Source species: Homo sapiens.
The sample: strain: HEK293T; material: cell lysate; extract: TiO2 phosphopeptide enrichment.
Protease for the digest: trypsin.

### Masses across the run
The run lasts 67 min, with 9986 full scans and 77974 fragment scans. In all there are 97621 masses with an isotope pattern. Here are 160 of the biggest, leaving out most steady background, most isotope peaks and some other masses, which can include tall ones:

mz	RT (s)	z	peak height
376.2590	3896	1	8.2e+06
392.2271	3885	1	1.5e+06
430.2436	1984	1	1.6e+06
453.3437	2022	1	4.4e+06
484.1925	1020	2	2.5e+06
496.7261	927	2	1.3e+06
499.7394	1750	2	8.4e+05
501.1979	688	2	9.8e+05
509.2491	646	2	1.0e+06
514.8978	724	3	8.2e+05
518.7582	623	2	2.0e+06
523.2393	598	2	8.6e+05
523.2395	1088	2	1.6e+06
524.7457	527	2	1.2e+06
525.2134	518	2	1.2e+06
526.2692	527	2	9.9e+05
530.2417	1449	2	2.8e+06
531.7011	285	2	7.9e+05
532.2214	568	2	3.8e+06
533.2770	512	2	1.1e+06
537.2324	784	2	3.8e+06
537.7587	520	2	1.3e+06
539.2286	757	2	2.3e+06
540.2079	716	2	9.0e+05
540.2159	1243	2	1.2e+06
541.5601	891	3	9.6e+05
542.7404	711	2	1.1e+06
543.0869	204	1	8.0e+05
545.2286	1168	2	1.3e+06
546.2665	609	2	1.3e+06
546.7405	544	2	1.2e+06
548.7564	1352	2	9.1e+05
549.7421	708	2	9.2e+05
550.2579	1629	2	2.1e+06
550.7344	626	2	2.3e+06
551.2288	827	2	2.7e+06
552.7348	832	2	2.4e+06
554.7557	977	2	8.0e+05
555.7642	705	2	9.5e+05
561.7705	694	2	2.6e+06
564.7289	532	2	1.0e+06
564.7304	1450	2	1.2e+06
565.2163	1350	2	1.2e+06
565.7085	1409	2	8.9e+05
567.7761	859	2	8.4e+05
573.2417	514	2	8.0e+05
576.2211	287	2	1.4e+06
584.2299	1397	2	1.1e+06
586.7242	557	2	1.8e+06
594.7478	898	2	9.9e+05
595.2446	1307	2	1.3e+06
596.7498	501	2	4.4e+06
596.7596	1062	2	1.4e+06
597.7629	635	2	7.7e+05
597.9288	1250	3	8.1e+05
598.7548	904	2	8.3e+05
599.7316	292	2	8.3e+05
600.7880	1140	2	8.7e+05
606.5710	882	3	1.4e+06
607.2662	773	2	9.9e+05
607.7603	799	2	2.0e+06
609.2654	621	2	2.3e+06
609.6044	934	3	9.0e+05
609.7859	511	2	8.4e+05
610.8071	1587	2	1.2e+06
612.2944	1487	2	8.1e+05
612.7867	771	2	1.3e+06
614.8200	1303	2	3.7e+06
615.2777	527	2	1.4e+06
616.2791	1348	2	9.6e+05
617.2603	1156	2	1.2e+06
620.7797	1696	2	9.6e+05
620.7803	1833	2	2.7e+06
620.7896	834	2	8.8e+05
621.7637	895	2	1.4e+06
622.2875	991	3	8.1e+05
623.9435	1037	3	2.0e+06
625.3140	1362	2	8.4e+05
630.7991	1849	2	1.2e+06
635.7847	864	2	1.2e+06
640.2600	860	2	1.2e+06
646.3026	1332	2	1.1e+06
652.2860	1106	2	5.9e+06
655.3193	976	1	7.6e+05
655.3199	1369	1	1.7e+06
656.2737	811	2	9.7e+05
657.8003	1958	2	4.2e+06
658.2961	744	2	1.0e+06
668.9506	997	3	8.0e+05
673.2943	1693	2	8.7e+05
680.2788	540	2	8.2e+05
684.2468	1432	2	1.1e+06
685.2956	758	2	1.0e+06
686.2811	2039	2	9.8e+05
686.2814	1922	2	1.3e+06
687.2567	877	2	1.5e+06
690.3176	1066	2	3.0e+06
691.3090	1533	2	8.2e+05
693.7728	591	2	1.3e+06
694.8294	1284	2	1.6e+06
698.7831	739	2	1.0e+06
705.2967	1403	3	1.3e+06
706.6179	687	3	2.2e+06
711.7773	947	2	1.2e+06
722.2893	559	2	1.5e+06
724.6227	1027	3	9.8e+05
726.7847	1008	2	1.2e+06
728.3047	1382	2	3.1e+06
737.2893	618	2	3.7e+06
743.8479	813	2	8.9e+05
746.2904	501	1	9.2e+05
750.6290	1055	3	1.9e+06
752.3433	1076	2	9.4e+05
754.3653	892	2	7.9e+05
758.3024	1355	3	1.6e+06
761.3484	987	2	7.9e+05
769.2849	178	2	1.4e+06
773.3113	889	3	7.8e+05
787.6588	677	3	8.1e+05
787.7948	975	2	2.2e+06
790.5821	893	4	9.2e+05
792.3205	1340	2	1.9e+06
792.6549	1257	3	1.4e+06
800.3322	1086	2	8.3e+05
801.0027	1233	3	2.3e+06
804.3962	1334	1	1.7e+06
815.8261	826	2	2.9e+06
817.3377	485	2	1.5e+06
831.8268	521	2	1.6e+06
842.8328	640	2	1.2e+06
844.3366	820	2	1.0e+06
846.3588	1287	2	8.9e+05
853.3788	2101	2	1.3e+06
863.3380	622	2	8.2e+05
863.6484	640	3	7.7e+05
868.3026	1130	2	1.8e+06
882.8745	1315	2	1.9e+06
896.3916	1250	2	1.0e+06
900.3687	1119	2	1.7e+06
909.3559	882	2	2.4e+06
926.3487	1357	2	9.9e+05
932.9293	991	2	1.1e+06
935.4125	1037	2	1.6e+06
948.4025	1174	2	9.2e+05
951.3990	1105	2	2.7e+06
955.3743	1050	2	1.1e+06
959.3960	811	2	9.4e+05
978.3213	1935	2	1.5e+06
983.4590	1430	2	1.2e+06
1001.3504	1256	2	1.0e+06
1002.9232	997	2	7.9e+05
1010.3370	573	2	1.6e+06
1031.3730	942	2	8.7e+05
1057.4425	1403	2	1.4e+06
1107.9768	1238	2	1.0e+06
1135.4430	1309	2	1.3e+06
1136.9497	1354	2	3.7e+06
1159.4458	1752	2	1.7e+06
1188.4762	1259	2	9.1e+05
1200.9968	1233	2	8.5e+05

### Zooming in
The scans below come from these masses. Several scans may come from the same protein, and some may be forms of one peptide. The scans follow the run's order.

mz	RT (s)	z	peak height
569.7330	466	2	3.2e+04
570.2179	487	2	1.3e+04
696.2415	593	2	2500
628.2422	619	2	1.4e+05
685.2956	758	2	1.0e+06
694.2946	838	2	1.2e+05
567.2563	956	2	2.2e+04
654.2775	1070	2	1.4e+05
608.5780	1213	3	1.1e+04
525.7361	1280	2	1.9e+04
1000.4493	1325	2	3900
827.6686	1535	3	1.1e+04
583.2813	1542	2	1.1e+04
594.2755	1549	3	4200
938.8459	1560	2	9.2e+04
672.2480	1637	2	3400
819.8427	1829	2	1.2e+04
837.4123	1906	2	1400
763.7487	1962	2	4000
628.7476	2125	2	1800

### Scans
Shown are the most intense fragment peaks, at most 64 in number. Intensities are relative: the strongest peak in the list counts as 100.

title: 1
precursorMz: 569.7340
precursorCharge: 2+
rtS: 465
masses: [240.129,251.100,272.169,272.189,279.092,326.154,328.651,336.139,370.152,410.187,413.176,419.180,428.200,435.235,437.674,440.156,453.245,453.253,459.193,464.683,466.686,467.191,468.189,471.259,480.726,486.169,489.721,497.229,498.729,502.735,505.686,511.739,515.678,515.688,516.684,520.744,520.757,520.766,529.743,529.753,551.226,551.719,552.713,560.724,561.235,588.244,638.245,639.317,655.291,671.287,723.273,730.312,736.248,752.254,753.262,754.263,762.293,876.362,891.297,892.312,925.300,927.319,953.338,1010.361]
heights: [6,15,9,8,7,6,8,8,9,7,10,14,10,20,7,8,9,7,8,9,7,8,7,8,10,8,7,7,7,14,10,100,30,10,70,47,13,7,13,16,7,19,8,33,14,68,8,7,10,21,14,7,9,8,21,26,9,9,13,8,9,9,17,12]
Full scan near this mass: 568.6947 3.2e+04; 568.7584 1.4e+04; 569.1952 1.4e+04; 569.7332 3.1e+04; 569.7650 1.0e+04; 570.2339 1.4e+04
Proposed sequence: KGPST[Phospho]PY[Phospho]TK (70%) / KGPS[Phospho]TPY[Phospho]TK (25%)
Same sequence; the site is what is uncertain.
Peak annotations (best match):
- 336.139: y5-H3PO4++
- 453.245: b5-H3PO4
- 505.686: y8++
- 520.744: precursor-H3PO4++
- 551.226: b5
- 560.724: precursor-H2O++
- 588.244: y4
- 671.287: y5-H3PO4
- 891.297: b7
- 953.338: y7
- 1010.361: y8

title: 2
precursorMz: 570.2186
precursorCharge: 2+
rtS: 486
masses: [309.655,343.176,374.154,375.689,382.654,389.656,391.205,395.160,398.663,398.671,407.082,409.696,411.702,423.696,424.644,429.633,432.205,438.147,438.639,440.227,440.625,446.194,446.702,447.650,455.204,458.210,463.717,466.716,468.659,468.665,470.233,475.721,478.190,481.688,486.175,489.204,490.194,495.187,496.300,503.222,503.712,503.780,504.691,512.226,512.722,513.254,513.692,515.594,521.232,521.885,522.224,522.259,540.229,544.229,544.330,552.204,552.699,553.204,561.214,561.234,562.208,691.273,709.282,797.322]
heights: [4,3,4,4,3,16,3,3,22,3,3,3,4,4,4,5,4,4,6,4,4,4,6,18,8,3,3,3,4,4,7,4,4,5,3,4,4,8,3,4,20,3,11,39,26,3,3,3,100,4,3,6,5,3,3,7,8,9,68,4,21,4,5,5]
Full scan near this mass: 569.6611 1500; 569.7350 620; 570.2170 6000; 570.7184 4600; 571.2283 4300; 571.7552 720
Proposed sequence: EGRC[Carbamidomethyl]S[Phospho]HSLN (65%) / EGRC[Carbamidomethyl]SHS[Phospho]LN (30%)
Same sequence; the site is what is uncertain.
Peak annotations (best match):
- 343.176: b3
- 398.663: b7-H3PO4++
- 438.639: b7-H2O++
- 447.650: b7++
- 455.204: b8-H3PO4++
- 468.665: y7-NH3++
- 470.233: y4
- 486.175: b4-NH3
- 495.187: b8-H2O++
- 521.232: precursor-H3PO4++
- 561.214: precursor-H2O++
- 709.282: b6-H3PO4

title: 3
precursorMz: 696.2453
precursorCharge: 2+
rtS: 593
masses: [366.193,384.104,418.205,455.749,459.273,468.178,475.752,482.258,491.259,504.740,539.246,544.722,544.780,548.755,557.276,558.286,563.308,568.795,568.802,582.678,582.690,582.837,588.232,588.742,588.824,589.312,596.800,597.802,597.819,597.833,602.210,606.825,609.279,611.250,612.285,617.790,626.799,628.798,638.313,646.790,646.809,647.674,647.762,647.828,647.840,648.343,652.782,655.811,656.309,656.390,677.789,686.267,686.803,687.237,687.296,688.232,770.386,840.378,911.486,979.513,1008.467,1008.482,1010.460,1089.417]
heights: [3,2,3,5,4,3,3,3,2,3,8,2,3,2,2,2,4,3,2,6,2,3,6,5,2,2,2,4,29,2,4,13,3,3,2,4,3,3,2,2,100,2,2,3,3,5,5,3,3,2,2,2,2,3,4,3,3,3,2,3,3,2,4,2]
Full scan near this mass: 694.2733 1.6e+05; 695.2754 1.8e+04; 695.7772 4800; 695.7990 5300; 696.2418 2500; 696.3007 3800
Proposed sequence: NLHDDSC[Carbamidomethyl]Y[Phospho]C[Carbamidomethyl]K (40%) / NLHDDS[Phospho]C[Carbamidomethyl]YC[Carbamidomethyl]K (15%)
Same sequence; the site is what is uncertain.
Peak annotations (best match):
- 582.678: y8++
- 687.237: precursor-H2O++

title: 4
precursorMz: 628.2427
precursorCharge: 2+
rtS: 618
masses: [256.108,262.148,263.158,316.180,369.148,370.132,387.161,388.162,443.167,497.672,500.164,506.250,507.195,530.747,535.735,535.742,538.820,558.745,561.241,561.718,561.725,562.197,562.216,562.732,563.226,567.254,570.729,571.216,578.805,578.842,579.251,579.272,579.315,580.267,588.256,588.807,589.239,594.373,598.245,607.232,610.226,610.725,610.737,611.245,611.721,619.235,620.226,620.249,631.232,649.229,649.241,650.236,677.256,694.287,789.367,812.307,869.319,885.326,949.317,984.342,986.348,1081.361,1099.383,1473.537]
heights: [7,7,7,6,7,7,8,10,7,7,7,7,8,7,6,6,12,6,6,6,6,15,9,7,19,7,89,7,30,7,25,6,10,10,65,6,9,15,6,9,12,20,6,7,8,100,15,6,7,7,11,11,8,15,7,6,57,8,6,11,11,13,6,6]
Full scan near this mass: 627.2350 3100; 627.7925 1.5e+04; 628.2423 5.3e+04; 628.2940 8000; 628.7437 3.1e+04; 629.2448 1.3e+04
Proposed sequence: DRDGYSY[Phospho]GSR (99%)
Peak annotations:
- 262.148: y2
- 369.148: b3-H2O
- 370.132: b3-NH3
- 387.161: b3
- 497.672: b8++
- 561.725: y9-H2O++
- 562.197: y4
- 562.216: y9-NH3++
- 570.729: y9++
- 579.251: precursor-H3PO4++
- 589.239: b5-H2O
- 619.235: precursor-H2O++
- 631.232: y5-H2O
- 649.229: y5
- 677.256: b6-NH3
- 694.287: b6
- 812.307: y6
- 869.319: y7
- 984.342: y8
- 1081.361: b9

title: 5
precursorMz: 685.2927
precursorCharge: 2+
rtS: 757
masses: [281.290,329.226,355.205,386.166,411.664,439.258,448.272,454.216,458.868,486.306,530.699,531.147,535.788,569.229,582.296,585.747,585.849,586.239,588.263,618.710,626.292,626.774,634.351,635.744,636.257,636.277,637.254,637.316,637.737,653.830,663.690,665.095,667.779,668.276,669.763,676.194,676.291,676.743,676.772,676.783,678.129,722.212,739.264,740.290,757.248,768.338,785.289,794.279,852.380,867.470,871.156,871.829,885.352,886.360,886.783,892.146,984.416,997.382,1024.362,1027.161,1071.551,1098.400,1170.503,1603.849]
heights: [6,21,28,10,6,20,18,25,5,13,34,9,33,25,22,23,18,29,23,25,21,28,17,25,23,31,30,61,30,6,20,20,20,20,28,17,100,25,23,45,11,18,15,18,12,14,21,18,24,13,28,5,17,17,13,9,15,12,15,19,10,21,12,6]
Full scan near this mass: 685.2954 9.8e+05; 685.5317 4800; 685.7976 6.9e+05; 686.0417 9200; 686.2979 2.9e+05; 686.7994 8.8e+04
Proposed sequence: QAGEVTY[Phospho]ADAHK (85%)
Peak annotations:
- 355.205: y3
- 386.166: b4
- 585.747: y10++
- 676.291: precursor-H2O++
- 676.783: precursor-NH3++
- 885.352: y7
- 886.360: y7 iso1
- 984.416: y8
- 997.382: b9-H2O
- 1170.503: y10

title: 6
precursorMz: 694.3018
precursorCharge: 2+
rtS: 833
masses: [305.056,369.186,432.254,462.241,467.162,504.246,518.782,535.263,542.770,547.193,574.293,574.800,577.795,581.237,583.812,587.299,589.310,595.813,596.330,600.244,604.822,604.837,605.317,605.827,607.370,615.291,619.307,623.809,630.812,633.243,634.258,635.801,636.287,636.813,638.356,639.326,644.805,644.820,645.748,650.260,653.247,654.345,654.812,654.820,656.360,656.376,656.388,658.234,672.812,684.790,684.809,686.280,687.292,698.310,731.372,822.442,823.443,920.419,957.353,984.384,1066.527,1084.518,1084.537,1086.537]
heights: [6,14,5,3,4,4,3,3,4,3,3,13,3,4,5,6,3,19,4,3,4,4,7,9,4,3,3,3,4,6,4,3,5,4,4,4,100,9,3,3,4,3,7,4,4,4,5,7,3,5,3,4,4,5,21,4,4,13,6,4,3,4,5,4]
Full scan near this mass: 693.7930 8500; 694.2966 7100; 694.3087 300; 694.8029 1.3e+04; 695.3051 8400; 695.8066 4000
Proposed sequence: unidentified

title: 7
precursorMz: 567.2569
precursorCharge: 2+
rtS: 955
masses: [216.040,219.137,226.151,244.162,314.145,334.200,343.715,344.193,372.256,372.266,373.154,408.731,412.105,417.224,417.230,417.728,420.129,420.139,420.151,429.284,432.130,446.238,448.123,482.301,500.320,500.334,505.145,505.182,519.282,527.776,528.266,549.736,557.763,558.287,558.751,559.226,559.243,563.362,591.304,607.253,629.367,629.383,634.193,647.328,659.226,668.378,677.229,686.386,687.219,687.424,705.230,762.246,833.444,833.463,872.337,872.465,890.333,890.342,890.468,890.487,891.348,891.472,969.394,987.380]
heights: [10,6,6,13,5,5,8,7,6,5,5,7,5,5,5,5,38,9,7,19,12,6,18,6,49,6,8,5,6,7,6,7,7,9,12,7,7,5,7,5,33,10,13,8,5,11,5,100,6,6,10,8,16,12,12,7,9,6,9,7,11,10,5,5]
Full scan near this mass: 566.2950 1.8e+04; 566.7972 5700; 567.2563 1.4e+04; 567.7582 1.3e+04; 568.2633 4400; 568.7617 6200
Proposed sequence: Y[Phospho]GFGEAGKPK (99%)
Peak annotations:
- 216.040: a1
- 244.162: y2
- 372.256: y3
- 417.230: y8++
- 420.129: a3
- 429.284: y4
- 448.123: b3
- 500.320: y5
- 505.145: b4
- 558.751: precursor-NH3++
- 629.367: y6
- 634.193: b5
- 668.378: y7-H2O
- 677.229: a6
- 686.386: y7
- 687.219: b6-H2O
- 705.230: b6
- 762.246: b7
- 833.444: y8
- 872.337: b8-H2O
- 872.465: y9-H2O
- 890.342: b8
- 890.468: y9
- 891.472: y9 iso1
- 969.394: b9-H2O
- 987.380: b9

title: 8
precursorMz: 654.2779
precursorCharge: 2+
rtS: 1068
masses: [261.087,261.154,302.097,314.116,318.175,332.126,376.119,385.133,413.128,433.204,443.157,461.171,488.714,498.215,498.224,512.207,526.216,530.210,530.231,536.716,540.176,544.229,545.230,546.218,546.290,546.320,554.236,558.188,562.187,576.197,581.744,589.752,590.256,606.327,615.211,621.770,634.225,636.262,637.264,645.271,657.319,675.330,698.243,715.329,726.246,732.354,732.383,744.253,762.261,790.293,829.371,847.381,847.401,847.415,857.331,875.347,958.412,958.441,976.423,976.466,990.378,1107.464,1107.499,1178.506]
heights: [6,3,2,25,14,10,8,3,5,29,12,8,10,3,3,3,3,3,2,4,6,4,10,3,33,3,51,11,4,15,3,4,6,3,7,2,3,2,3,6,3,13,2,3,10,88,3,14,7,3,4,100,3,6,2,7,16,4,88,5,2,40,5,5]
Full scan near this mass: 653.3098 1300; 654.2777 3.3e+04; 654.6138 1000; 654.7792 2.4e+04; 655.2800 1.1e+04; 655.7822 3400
Proposed sequence: EAMEDGEIDGNK (99%)
Peak annotations:
- 261.154: y2
- 302.097: internal-EDG
- 314.116: b3-H2O
- 318.175: y3
- 332.126: b3
- 376.119: internal-MED
- 433.204: y4
- 443.157: b4-H2O
- 461.171: b4
- 488.714: y9++
- 545.230: y10-H2O++
- 546.290: y5
- 554.236: y10++
- 558.188: b5-H2O
- 576.197: b5
- 589.752: y11++
- 615.211: b6-H2O
- 645.271: precursor-H2O++
- 657.319: y6-H2O
- 675.330: y6
- 715.329: y7-NH3
- 732.354: y7
- 744.253: b7-H2O
- 762.261: b7
- 829.371: y8-H2O
- 847.381: y8
- 857.331: b8-H2O
- 875.347: b8
- 958.412: y9-H2O
- 976.423: y9
- 990.378: b9
- 1107.464: y10
- 1178.506: y11

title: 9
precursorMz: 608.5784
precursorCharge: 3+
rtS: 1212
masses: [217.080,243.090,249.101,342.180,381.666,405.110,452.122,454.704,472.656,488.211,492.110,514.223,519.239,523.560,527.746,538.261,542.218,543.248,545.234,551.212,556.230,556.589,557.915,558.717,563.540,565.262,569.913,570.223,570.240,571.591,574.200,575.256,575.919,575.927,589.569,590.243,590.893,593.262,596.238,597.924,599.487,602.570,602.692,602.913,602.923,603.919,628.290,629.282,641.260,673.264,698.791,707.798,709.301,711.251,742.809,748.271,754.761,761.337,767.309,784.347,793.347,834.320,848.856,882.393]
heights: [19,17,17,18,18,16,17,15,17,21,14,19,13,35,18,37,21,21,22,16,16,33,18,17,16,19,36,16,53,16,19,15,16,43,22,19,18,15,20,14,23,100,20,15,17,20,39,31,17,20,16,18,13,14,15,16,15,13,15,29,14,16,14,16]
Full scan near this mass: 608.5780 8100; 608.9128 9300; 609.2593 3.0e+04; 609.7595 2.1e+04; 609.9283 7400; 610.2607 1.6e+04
Proposed sequence: GTDS[Phospho]QAMEEEKPEGHV (55%) / GT[Phospho]DSQAMEEEKPEGHV (35%)
Same sequence; the site is what is uncertain.
Peak annotations (best match):
- 538.261: y5
- 542.218: b6-H3PO4
- 575.919: precursor-H3PO4+++
- 589.569: y15+++
- 602.570: precursor-H2O+++
- 602.913: precursor-NH3+++
- 628.290: y11++
- 673.264: b7-H3PO4
- 707.798: b13-H3PO4++
- 748.271: b13-NH3++
- 767.309: y13-NH3++
- 784.347: y14-H3PO4++

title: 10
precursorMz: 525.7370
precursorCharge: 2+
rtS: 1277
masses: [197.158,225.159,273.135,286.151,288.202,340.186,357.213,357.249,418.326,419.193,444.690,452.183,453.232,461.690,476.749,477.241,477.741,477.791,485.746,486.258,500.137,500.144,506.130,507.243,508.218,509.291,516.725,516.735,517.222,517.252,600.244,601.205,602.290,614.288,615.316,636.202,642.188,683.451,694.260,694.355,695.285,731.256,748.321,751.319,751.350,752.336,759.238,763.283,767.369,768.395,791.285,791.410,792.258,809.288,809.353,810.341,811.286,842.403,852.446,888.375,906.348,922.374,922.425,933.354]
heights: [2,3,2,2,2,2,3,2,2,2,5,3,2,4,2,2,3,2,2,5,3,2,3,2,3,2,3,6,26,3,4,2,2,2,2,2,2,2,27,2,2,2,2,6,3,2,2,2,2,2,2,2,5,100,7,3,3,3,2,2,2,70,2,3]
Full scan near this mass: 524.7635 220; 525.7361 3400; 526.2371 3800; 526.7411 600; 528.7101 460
Proposed sequence: KIDY[Phospho]FER (95%)
Peak annotations:
- 225.159: b2-NH3
- 286.151: y2-H2O
- 340.186: b3-NH3
- 357.213: b3
- 461.690: y6++
- 476.749: precursor-H3PO4++
- 506.130: internal-DY[Phospho]F
- 516.735: precursor-H2O++
- 517.222: precursor-NH3++
- 600.244: b4
- 694.260: y4
- 791.285: y5-H2O
- 792.258: y5-NH3
- 809.288: y5
- 922.374: y6

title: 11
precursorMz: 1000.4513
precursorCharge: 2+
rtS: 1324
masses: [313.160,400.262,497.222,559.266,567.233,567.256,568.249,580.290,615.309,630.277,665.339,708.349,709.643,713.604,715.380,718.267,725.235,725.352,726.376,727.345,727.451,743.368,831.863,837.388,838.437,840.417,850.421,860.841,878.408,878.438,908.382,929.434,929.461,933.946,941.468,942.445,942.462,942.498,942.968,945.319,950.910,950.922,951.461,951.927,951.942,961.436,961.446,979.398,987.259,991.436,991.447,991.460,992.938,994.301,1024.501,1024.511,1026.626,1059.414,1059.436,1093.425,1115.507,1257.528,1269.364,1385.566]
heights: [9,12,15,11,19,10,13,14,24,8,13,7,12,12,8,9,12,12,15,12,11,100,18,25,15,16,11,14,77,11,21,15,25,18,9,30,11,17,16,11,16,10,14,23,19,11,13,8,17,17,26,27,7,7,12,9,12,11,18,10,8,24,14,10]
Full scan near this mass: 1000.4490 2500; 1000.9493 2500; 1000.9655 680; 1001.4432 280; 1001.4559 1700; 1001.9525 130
Proposed sequence: LAGGQTSQPTT[Phospho]PLTS[Phospho]PQR (85%)
Peak annotations:
- 567.233: y4
- 580.290: y10-H3PO4++
- 615.309: b7
- 725.352: b8-H2O
- 743.368: b8
- 840.417: b9
- 878.408: y7
- 908.382: y16++
- 941.468: b10
- 951.461: precursor-H3PO4++
- 961.446: y8-H3PO4
- 991.447: precursor-H2O++
- 1024.501: b11-H3PO4
- 1059.436: y8
- 1257.528: y10
- 1385.566: y11

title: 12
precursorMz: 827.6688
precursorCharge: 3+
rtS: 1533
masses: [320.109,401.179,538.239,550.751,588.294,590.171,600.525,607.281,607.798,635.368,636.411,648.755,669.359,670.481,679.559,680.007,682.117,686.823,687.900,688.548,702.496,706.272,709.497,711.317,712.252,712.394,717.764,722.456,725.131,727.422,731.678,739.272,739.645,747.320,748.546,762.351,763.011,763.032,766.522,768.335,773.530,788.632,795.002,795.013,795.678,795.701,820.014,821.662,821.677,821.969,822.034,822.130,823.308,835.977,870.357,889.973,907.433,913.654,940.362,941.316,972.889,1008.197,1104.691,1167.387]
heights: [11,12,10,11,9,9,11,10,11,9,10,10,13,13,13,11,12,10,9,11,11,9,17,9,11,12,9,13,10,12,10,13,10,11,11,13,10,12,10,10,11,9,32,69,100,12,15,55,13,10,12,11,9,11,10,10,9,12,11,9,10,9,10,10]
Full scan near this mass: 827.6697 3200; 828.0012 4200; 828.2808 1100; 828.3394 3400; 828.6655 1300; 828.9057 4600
Proposed sequence: ERDHS[Phospho]PTPS[Phospho]VFNSDEERYR (15%) / ERDHS[Phospho]PT[Phospho]PSVFNSDEERYR (15%) / ERDHS[Phospho]PTPSVFNSDEERY[Phospho]R (10%) / ERDHS[Phospho]PTPSVFNS[Phospho]DEERYR (5%)
Same sequence; the site is what is uncertain.
Peak annotations (best match):
- 401.179: b3
- 538.239: b4
- 795.013: precursor-H3PO4+++
- 821.662: precursor-H2O+++
- 1167.387: b9

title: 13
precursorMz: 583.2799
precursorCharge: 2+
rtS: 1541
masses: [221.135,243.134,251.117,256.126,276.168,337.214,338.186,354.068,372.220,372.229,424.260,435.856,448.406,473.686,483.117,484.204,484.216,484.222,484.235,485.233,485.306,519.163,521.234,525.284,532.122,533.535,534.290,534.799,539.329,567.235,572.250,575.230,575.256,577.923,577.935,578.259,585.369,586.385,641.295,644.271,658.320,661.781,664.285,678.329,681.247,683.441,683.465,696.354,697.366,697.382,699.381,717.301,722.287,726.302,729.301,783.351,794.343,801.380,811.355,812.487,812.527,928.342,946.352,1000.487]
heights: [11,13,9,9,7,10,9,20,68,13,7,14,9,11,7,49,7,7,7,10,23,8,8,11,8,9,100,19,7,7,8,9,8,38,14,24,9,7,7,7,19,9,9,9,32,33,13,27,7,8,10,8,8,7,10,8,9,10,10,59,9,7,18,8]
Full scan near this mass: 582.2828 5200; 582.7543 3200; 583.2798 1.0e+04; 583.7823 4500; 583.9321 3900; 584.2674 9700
Proposed sequence: S[Phospho]GEEVVIPQK (98%)
Peak annotations:
- 354.068: b3
- 372.220: y3
- 483.117: b4
- 484.204: b5-H3PO4
- 485.306: y4
- 534.290: precursor-H3PO4++
- 681.247: b6
- 683.441: y6
- 696.354: b7-H3PO4
- 794.343: b7
- 812.487: y7

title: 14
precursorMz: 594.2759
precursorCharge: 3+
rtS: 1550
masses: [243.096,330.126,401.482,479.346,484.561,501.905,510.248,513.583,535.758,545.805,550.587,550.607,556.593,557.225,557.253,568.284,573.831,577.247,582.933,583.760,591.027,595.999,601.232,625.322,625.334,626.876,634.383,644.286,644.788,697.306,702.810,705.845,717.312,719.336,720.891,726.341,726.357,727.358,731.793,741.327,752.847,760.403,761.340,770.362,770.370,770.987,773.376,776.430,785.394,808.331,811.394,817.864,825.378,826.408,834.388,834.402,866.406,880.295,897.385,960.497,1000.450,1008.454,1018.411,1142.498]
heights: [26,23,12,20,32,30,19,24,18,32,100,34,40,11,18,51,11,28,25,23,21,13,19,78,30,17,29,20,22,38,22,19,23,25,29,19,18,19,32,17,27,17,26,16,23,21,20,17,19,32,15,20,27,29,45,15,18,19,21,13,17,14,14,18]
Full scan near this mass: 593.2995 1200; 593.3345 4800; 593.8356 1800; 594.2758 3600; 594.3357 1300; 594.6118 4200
Proposed sequence: [Acetyl]-AESSDKLY[Phospho]RVEYAK (65%) / [Acetyl]-AESSDKLYRVEY[Phospho]AK (30%)
Same sequence; the site is what is uncertain.
Peak annotations (best match):
- 243.096: b2
- 330.126: b3
- 510.248: y4
- 513.583: y12+++
- 556.593: y13+++
- 625.322: y9++
- 726.357: y11++
- 761.340: y12-NH3++
- 773.376: b7
- 817.864: b13++
- 825.378: y13-H2O++
- 834.388: y13++
- 1008.454: y7

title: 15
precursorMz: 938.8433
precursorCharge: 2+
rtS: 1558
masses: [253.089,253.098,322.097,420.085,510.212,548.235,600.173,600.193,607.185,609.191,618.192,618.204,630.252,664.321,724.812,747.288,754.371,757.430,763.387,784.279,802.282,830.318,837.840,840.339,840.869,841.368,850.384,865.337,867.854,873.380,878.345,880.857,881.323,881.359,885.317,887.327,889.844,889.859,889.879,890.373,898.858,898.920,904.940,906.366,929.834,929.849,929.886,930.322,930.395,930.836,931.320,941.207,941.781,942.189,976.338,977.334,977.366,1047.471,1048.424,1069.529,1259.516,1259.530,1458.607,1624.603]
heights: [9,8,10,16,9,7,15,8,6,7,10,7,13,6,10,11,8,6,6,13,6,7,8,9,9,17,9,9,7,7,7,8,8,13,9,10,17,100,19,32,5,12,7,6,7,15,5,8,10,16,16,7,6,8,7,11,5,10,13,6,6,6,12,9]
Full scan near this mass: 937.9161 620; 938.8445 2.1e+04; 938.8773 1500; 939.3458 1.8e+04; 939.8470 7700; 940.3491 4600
Proposed sequence: DHS[Phospho]PTPSVFNS[Phospho]DEER (85%) / DHS[Phospho]PTPS[Phospho]VFNSDEER (10%)
Same sequence; the site is what is uncertain.
Peak annotations (best match):
- 253.089: b2
- 420.085: b3
- 548.235: y4
- 600.173: b5-H2O
- 618.192: b5
- 630.252: y10++
- 784.279: b7-H2O
- 802.282: b7
- 881.323: y14++
- 889.859: precursor-H3PO4++
- 929.834: precursor-H2O++
- 930.322: precursor-NH3++
- 976.338: y7
- 1048.424: b9
- 1259.516: y10
- 1624.603: y13

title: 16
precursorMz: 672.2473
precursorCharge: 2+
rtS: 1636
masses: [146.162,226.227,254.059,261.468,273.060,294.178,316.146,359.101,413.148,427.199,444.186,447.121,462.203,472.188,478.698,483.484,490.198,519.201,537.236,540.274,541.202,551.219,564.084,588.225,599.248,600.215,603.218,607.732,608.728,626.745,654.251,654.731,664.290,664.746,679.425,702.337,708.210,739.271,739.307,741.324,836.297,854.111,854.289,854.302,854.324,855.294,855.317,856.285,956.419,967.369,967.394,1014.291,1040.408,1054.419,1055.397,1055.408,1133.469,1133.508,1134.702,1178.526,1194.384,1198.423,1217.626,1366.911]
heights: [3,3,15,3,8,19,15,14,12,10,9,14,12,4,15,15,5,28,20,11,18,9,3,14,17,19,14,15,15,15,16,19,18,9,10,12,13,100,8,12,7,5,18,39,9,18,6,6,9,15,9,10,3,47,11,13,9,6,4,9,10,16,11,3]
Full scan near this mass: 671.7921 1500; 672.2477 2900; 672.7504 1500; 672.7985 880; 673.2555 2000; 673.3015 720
Proposed sequence: EC[Carbamidomethyl]SLDSDY[Phospho]FK (99%)
Peak annotations:
- 294.178: y2
- 359.101: b3-H2O
- 462.203: a4
- 472.188: b4-H2O
- 490.198: b4
- 519.201: y8-NH3++
- 607.732: y9++
- 739.271: y5
- 836.297: y6-H2O
- 854.302: y6
- 967.369: y7
- 1054.419: y8

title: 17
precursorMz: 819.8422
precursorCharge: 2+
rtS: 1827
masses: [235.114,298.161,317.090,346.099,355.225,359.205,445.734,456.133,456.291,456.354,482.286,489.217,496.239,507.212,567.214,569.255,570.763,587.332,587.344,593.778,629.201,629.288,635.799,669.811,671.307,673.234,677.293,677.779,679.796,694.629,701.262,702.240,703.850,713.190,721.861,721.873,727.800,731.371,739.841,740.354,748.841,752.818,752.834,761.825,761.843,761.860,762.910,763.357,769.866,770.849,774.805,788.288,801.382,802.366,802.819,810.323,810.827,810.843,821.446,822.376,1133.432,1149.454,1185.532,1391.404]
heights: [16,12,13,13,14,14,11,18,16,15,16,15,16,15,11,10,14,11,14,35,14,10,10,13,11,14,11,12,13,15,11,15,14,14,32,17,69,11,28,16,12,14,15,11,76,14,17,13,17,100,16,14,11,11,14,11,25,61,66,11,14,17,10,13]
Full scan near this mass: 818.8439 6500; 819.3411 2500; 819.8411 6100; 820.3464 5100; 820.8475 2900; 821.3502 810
Proposed sequence: S[Phospho]PTSPTS[Phospho]PHMPALR (40%) / SPTS[Phospho]PTS[Phospho]PHMPALR (30%) / SPT[Phospho]SPTS[Phospho]PHMPALR (15%)
Same sequence; the site is what is uncertain.
Peak annotations (best match):
- 445.734: y8-H3PO4++
- 456.291: y4
- 587.332: y5
- 593.778: y10++
- 770.849: precursor-H3PO4++
- 810.843: precursor-H2O++
- 821.446: y7

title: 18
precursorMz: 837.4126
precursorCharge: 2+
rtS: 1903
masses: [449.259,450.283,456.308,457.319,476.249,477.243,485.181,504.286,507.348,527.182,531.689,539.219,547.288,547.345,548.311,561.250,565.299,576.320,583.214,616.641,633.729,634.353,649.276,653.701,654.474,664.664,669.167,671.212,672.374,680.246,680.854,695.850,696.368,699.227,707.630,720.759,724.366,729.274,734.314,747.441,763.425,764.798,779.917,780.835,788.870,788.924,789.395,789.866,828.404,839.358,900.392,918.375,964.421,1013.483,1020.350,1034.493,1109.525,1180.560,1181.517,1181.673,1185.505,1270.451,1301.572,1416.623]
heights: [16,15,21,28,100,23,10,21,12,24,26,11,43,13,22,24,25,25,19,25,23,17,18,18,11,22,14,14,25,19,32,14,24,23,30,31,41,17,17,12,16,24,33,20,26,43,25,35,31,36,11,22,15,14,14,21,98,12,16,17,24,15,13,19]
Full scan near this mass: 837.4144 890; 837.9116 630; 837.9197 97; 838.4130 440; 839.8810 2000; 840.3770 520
Proposed sequence: EPGPIAPSTNSS[Phospho]PVLK (65%) / EPGPIAPSTNS[Phospho]SPVLK (15%)
Same sequence; the site is what is uncertain.
Peak annotations (best match):
- 476.249: b5-H2O
- 547.288: b6-H2O
- 565.299: b6
- 695.850: y13++
- 724.366: y14++
- 828.404: precursor-H2O++
- 1034.493: b11-NH3
- 1109.525: y10
- 1180.560: y11

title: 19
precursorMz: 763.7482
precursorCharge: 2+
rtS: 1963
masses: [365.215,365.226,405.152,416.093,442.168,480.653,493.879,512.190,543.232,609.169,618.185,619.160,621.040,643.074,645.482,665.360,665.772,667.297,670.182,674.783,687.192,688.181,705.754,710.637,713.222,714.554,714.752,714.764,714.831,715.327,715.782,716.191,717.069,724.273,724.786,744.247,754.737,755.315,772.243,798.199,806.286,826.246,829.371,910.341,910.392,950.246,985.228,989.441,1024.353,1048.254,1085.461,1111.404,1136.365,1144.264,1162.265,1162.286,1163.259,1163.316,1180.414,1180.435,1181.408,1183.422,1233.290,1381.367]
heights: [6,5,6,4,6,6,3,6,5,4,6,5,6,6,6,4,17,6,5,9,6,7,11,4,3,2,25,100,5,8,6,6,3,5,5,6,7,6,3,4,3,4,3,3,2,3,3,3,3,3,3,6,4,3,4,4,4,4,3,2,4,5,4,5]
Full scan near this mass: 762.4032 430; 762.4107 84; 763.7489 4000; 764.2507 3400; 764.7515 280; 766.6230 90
Proposed sequence: [Gln->pyro-Glu]-QHS[Phospho]SDS[Phospho]FDDAFK (45%) / [Gln->pyro-Glu]-QHS[Phospho]S[Phospho]DSFDDAFK (30%) / [Gln->pyro-Glu]-QHSS[Phospho]DS[Phospho]FDDAFK (15%)
Same sequence; the site is what is uncertain.
Peak annotations (best match):
- 365.215: y3
- 405.152: b4-H3PO4
- 416.093: b3
- 714.764: precursor-H3PO4++
- 754.737: precursor-H2O++
- 1024.353: y8
- 1111.404: y9
- 1144.264: b9-H2O
- 1162.286: b9
- 1180.414: y10-H3PO4
- 1181.408: y10-H3PO4 iso1
- 1233.290: b10

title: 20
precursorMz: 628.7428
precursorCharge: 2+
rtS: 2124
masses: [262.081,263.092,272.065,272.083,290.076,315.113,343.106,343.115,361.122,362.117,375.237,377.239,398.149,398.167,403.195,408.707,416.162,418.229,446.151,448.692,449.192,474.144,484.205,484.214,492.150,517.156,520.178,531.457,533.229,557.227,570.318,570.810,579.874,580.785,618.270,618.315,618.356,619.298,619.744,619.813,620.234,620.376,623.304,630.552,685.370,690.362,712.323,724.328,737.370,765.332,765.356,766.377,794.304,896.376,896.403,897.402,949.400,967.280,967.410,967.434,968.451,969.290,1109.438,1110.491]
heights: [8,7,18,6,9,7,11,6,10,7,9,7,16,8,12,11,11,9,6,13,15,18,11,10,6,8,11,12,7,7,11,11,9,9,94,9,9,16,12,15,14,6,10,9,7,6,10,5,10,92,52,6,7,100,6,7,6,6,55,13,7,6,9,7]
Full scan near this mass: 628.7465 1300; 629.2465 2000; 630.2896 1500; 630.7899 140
Proposed sequence: EC[Carbamidomethyl]AMFY[Phospho]SIR (90%)
Peak annotations:
- 262.081: a2
- 272.065: b2-H2O
- 290.076: b2
- 343.106: b3-H2O
- 361.122: b3
- 375.237: y3
- 448.692: y6++
- 449.192: y6++ iso1
- 474.144: b4-H2O
- 484.205: y7++
- 492.150: b4
- 618.270: y4
- 619.744: precursor-H2O++
- 620.234: precursor-NH3++
- 765.332: y5
- 896.376: y6
- 949.400: y7-H2O
- 967.410: y7
- 969.290: b7
- 1109.438: y8-H2O

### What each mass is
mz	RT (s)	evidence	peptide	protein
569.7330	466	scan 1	KGPST[Phospho]PY[Phospho]TK (site uncertain)	SMARCC2
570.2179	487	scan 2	EGRC[Carbamidomethyl]S[Phospho]HSLN (site uncertain)	SMN1
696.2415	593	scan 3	NLHDDSC[Carbamidomethyl]Y[Phospho]C[Carbamidomethyl]K (only a guess)	OSBPL3, if the peptide is right
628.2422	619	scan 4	DRDGYSY[Phospho]GSR	SRSF6
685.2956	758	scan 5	QAGEVTY[Phospho]ADAHK	SRSF6 (or a close relative)
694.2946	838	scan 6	no label	-
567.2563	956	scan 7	Y[Phospho]GFGEAGKPK	FKBP5
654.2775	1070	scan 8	EAMEDGEIDGNK	NCL
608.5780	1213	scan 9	GTDS[Phospho]QAMEEEKPEGHV (site uncertain)	FKBP5
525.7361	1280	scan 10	KIDY[Phospho]FER	EIF3A
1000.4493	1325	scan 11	LAGGQTSQPTT[Phospho]PLTS[Phospho]PQR	UBE4B
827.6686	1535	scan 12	ERDHS[Phospho]PTPS[Phospho]VFNSDEERYR (only a guess)	FIP1L1, if the peptide is right
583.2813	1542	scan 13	S[Phospho]GEEVVIPQK	NCL
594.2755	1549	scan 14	[Acetyl]-AESSDKLY[Phospho]RVEYAK (site uncertain)	PARP1
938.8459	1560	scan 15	DHS[Phospho]PTPSVFNS[Phospho]DEER (site uncertain)	FIP1L1
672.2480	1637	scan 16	EC[Carbamidomethyl]SLDSDY[Phospho]FK	UBE4B
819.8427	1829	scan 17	S[Phospho]PTSPTS[Phospho]PHMPALR (site uncertain)	SOX5
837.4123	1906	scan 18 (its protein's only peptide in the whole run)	EPGPIAPSTNSS[Phospho]PVLK (site uncertain)	ESPL1 (rests on one peptide)
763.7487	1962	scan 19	[Gln->pyro-Glu]-QHS[Phospho]SDS[Phospho]FDDAFK (site uncertain)	CMTR1
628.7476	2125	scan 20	EC[Carbamidomethyl]AMFY[Phospho]SIR	MLH1

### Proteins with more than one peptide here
- Scans 4 and 5: 2 peptides of Serine/arginine-rich splicing factor 6 (SRSF6, Q13247). These scans cover residues 76-85 and 132-143 of its 344 residues. 1 of the peptides could also come from a close relative.
- Scans 7 and 9: 2 peptides of Peptidyl-prolyl cis-trans isomerase FKBP5 (FKBP5, Q13451). These scans cover residues 223-232 and 442-457 of its 457 residues.
- Scans 8 and 13: 2 peptides of Nucleolin (NCL, P19338). These scans cover residues 42-51 and 628-639 of its 710 residues.
- Scans 11 and 16: 2 peptides of Ubiquitin conjugation factor E4 B (UBE4B, O95155). These scans cover residues 17-34 and 533-542 of its 1302 residues.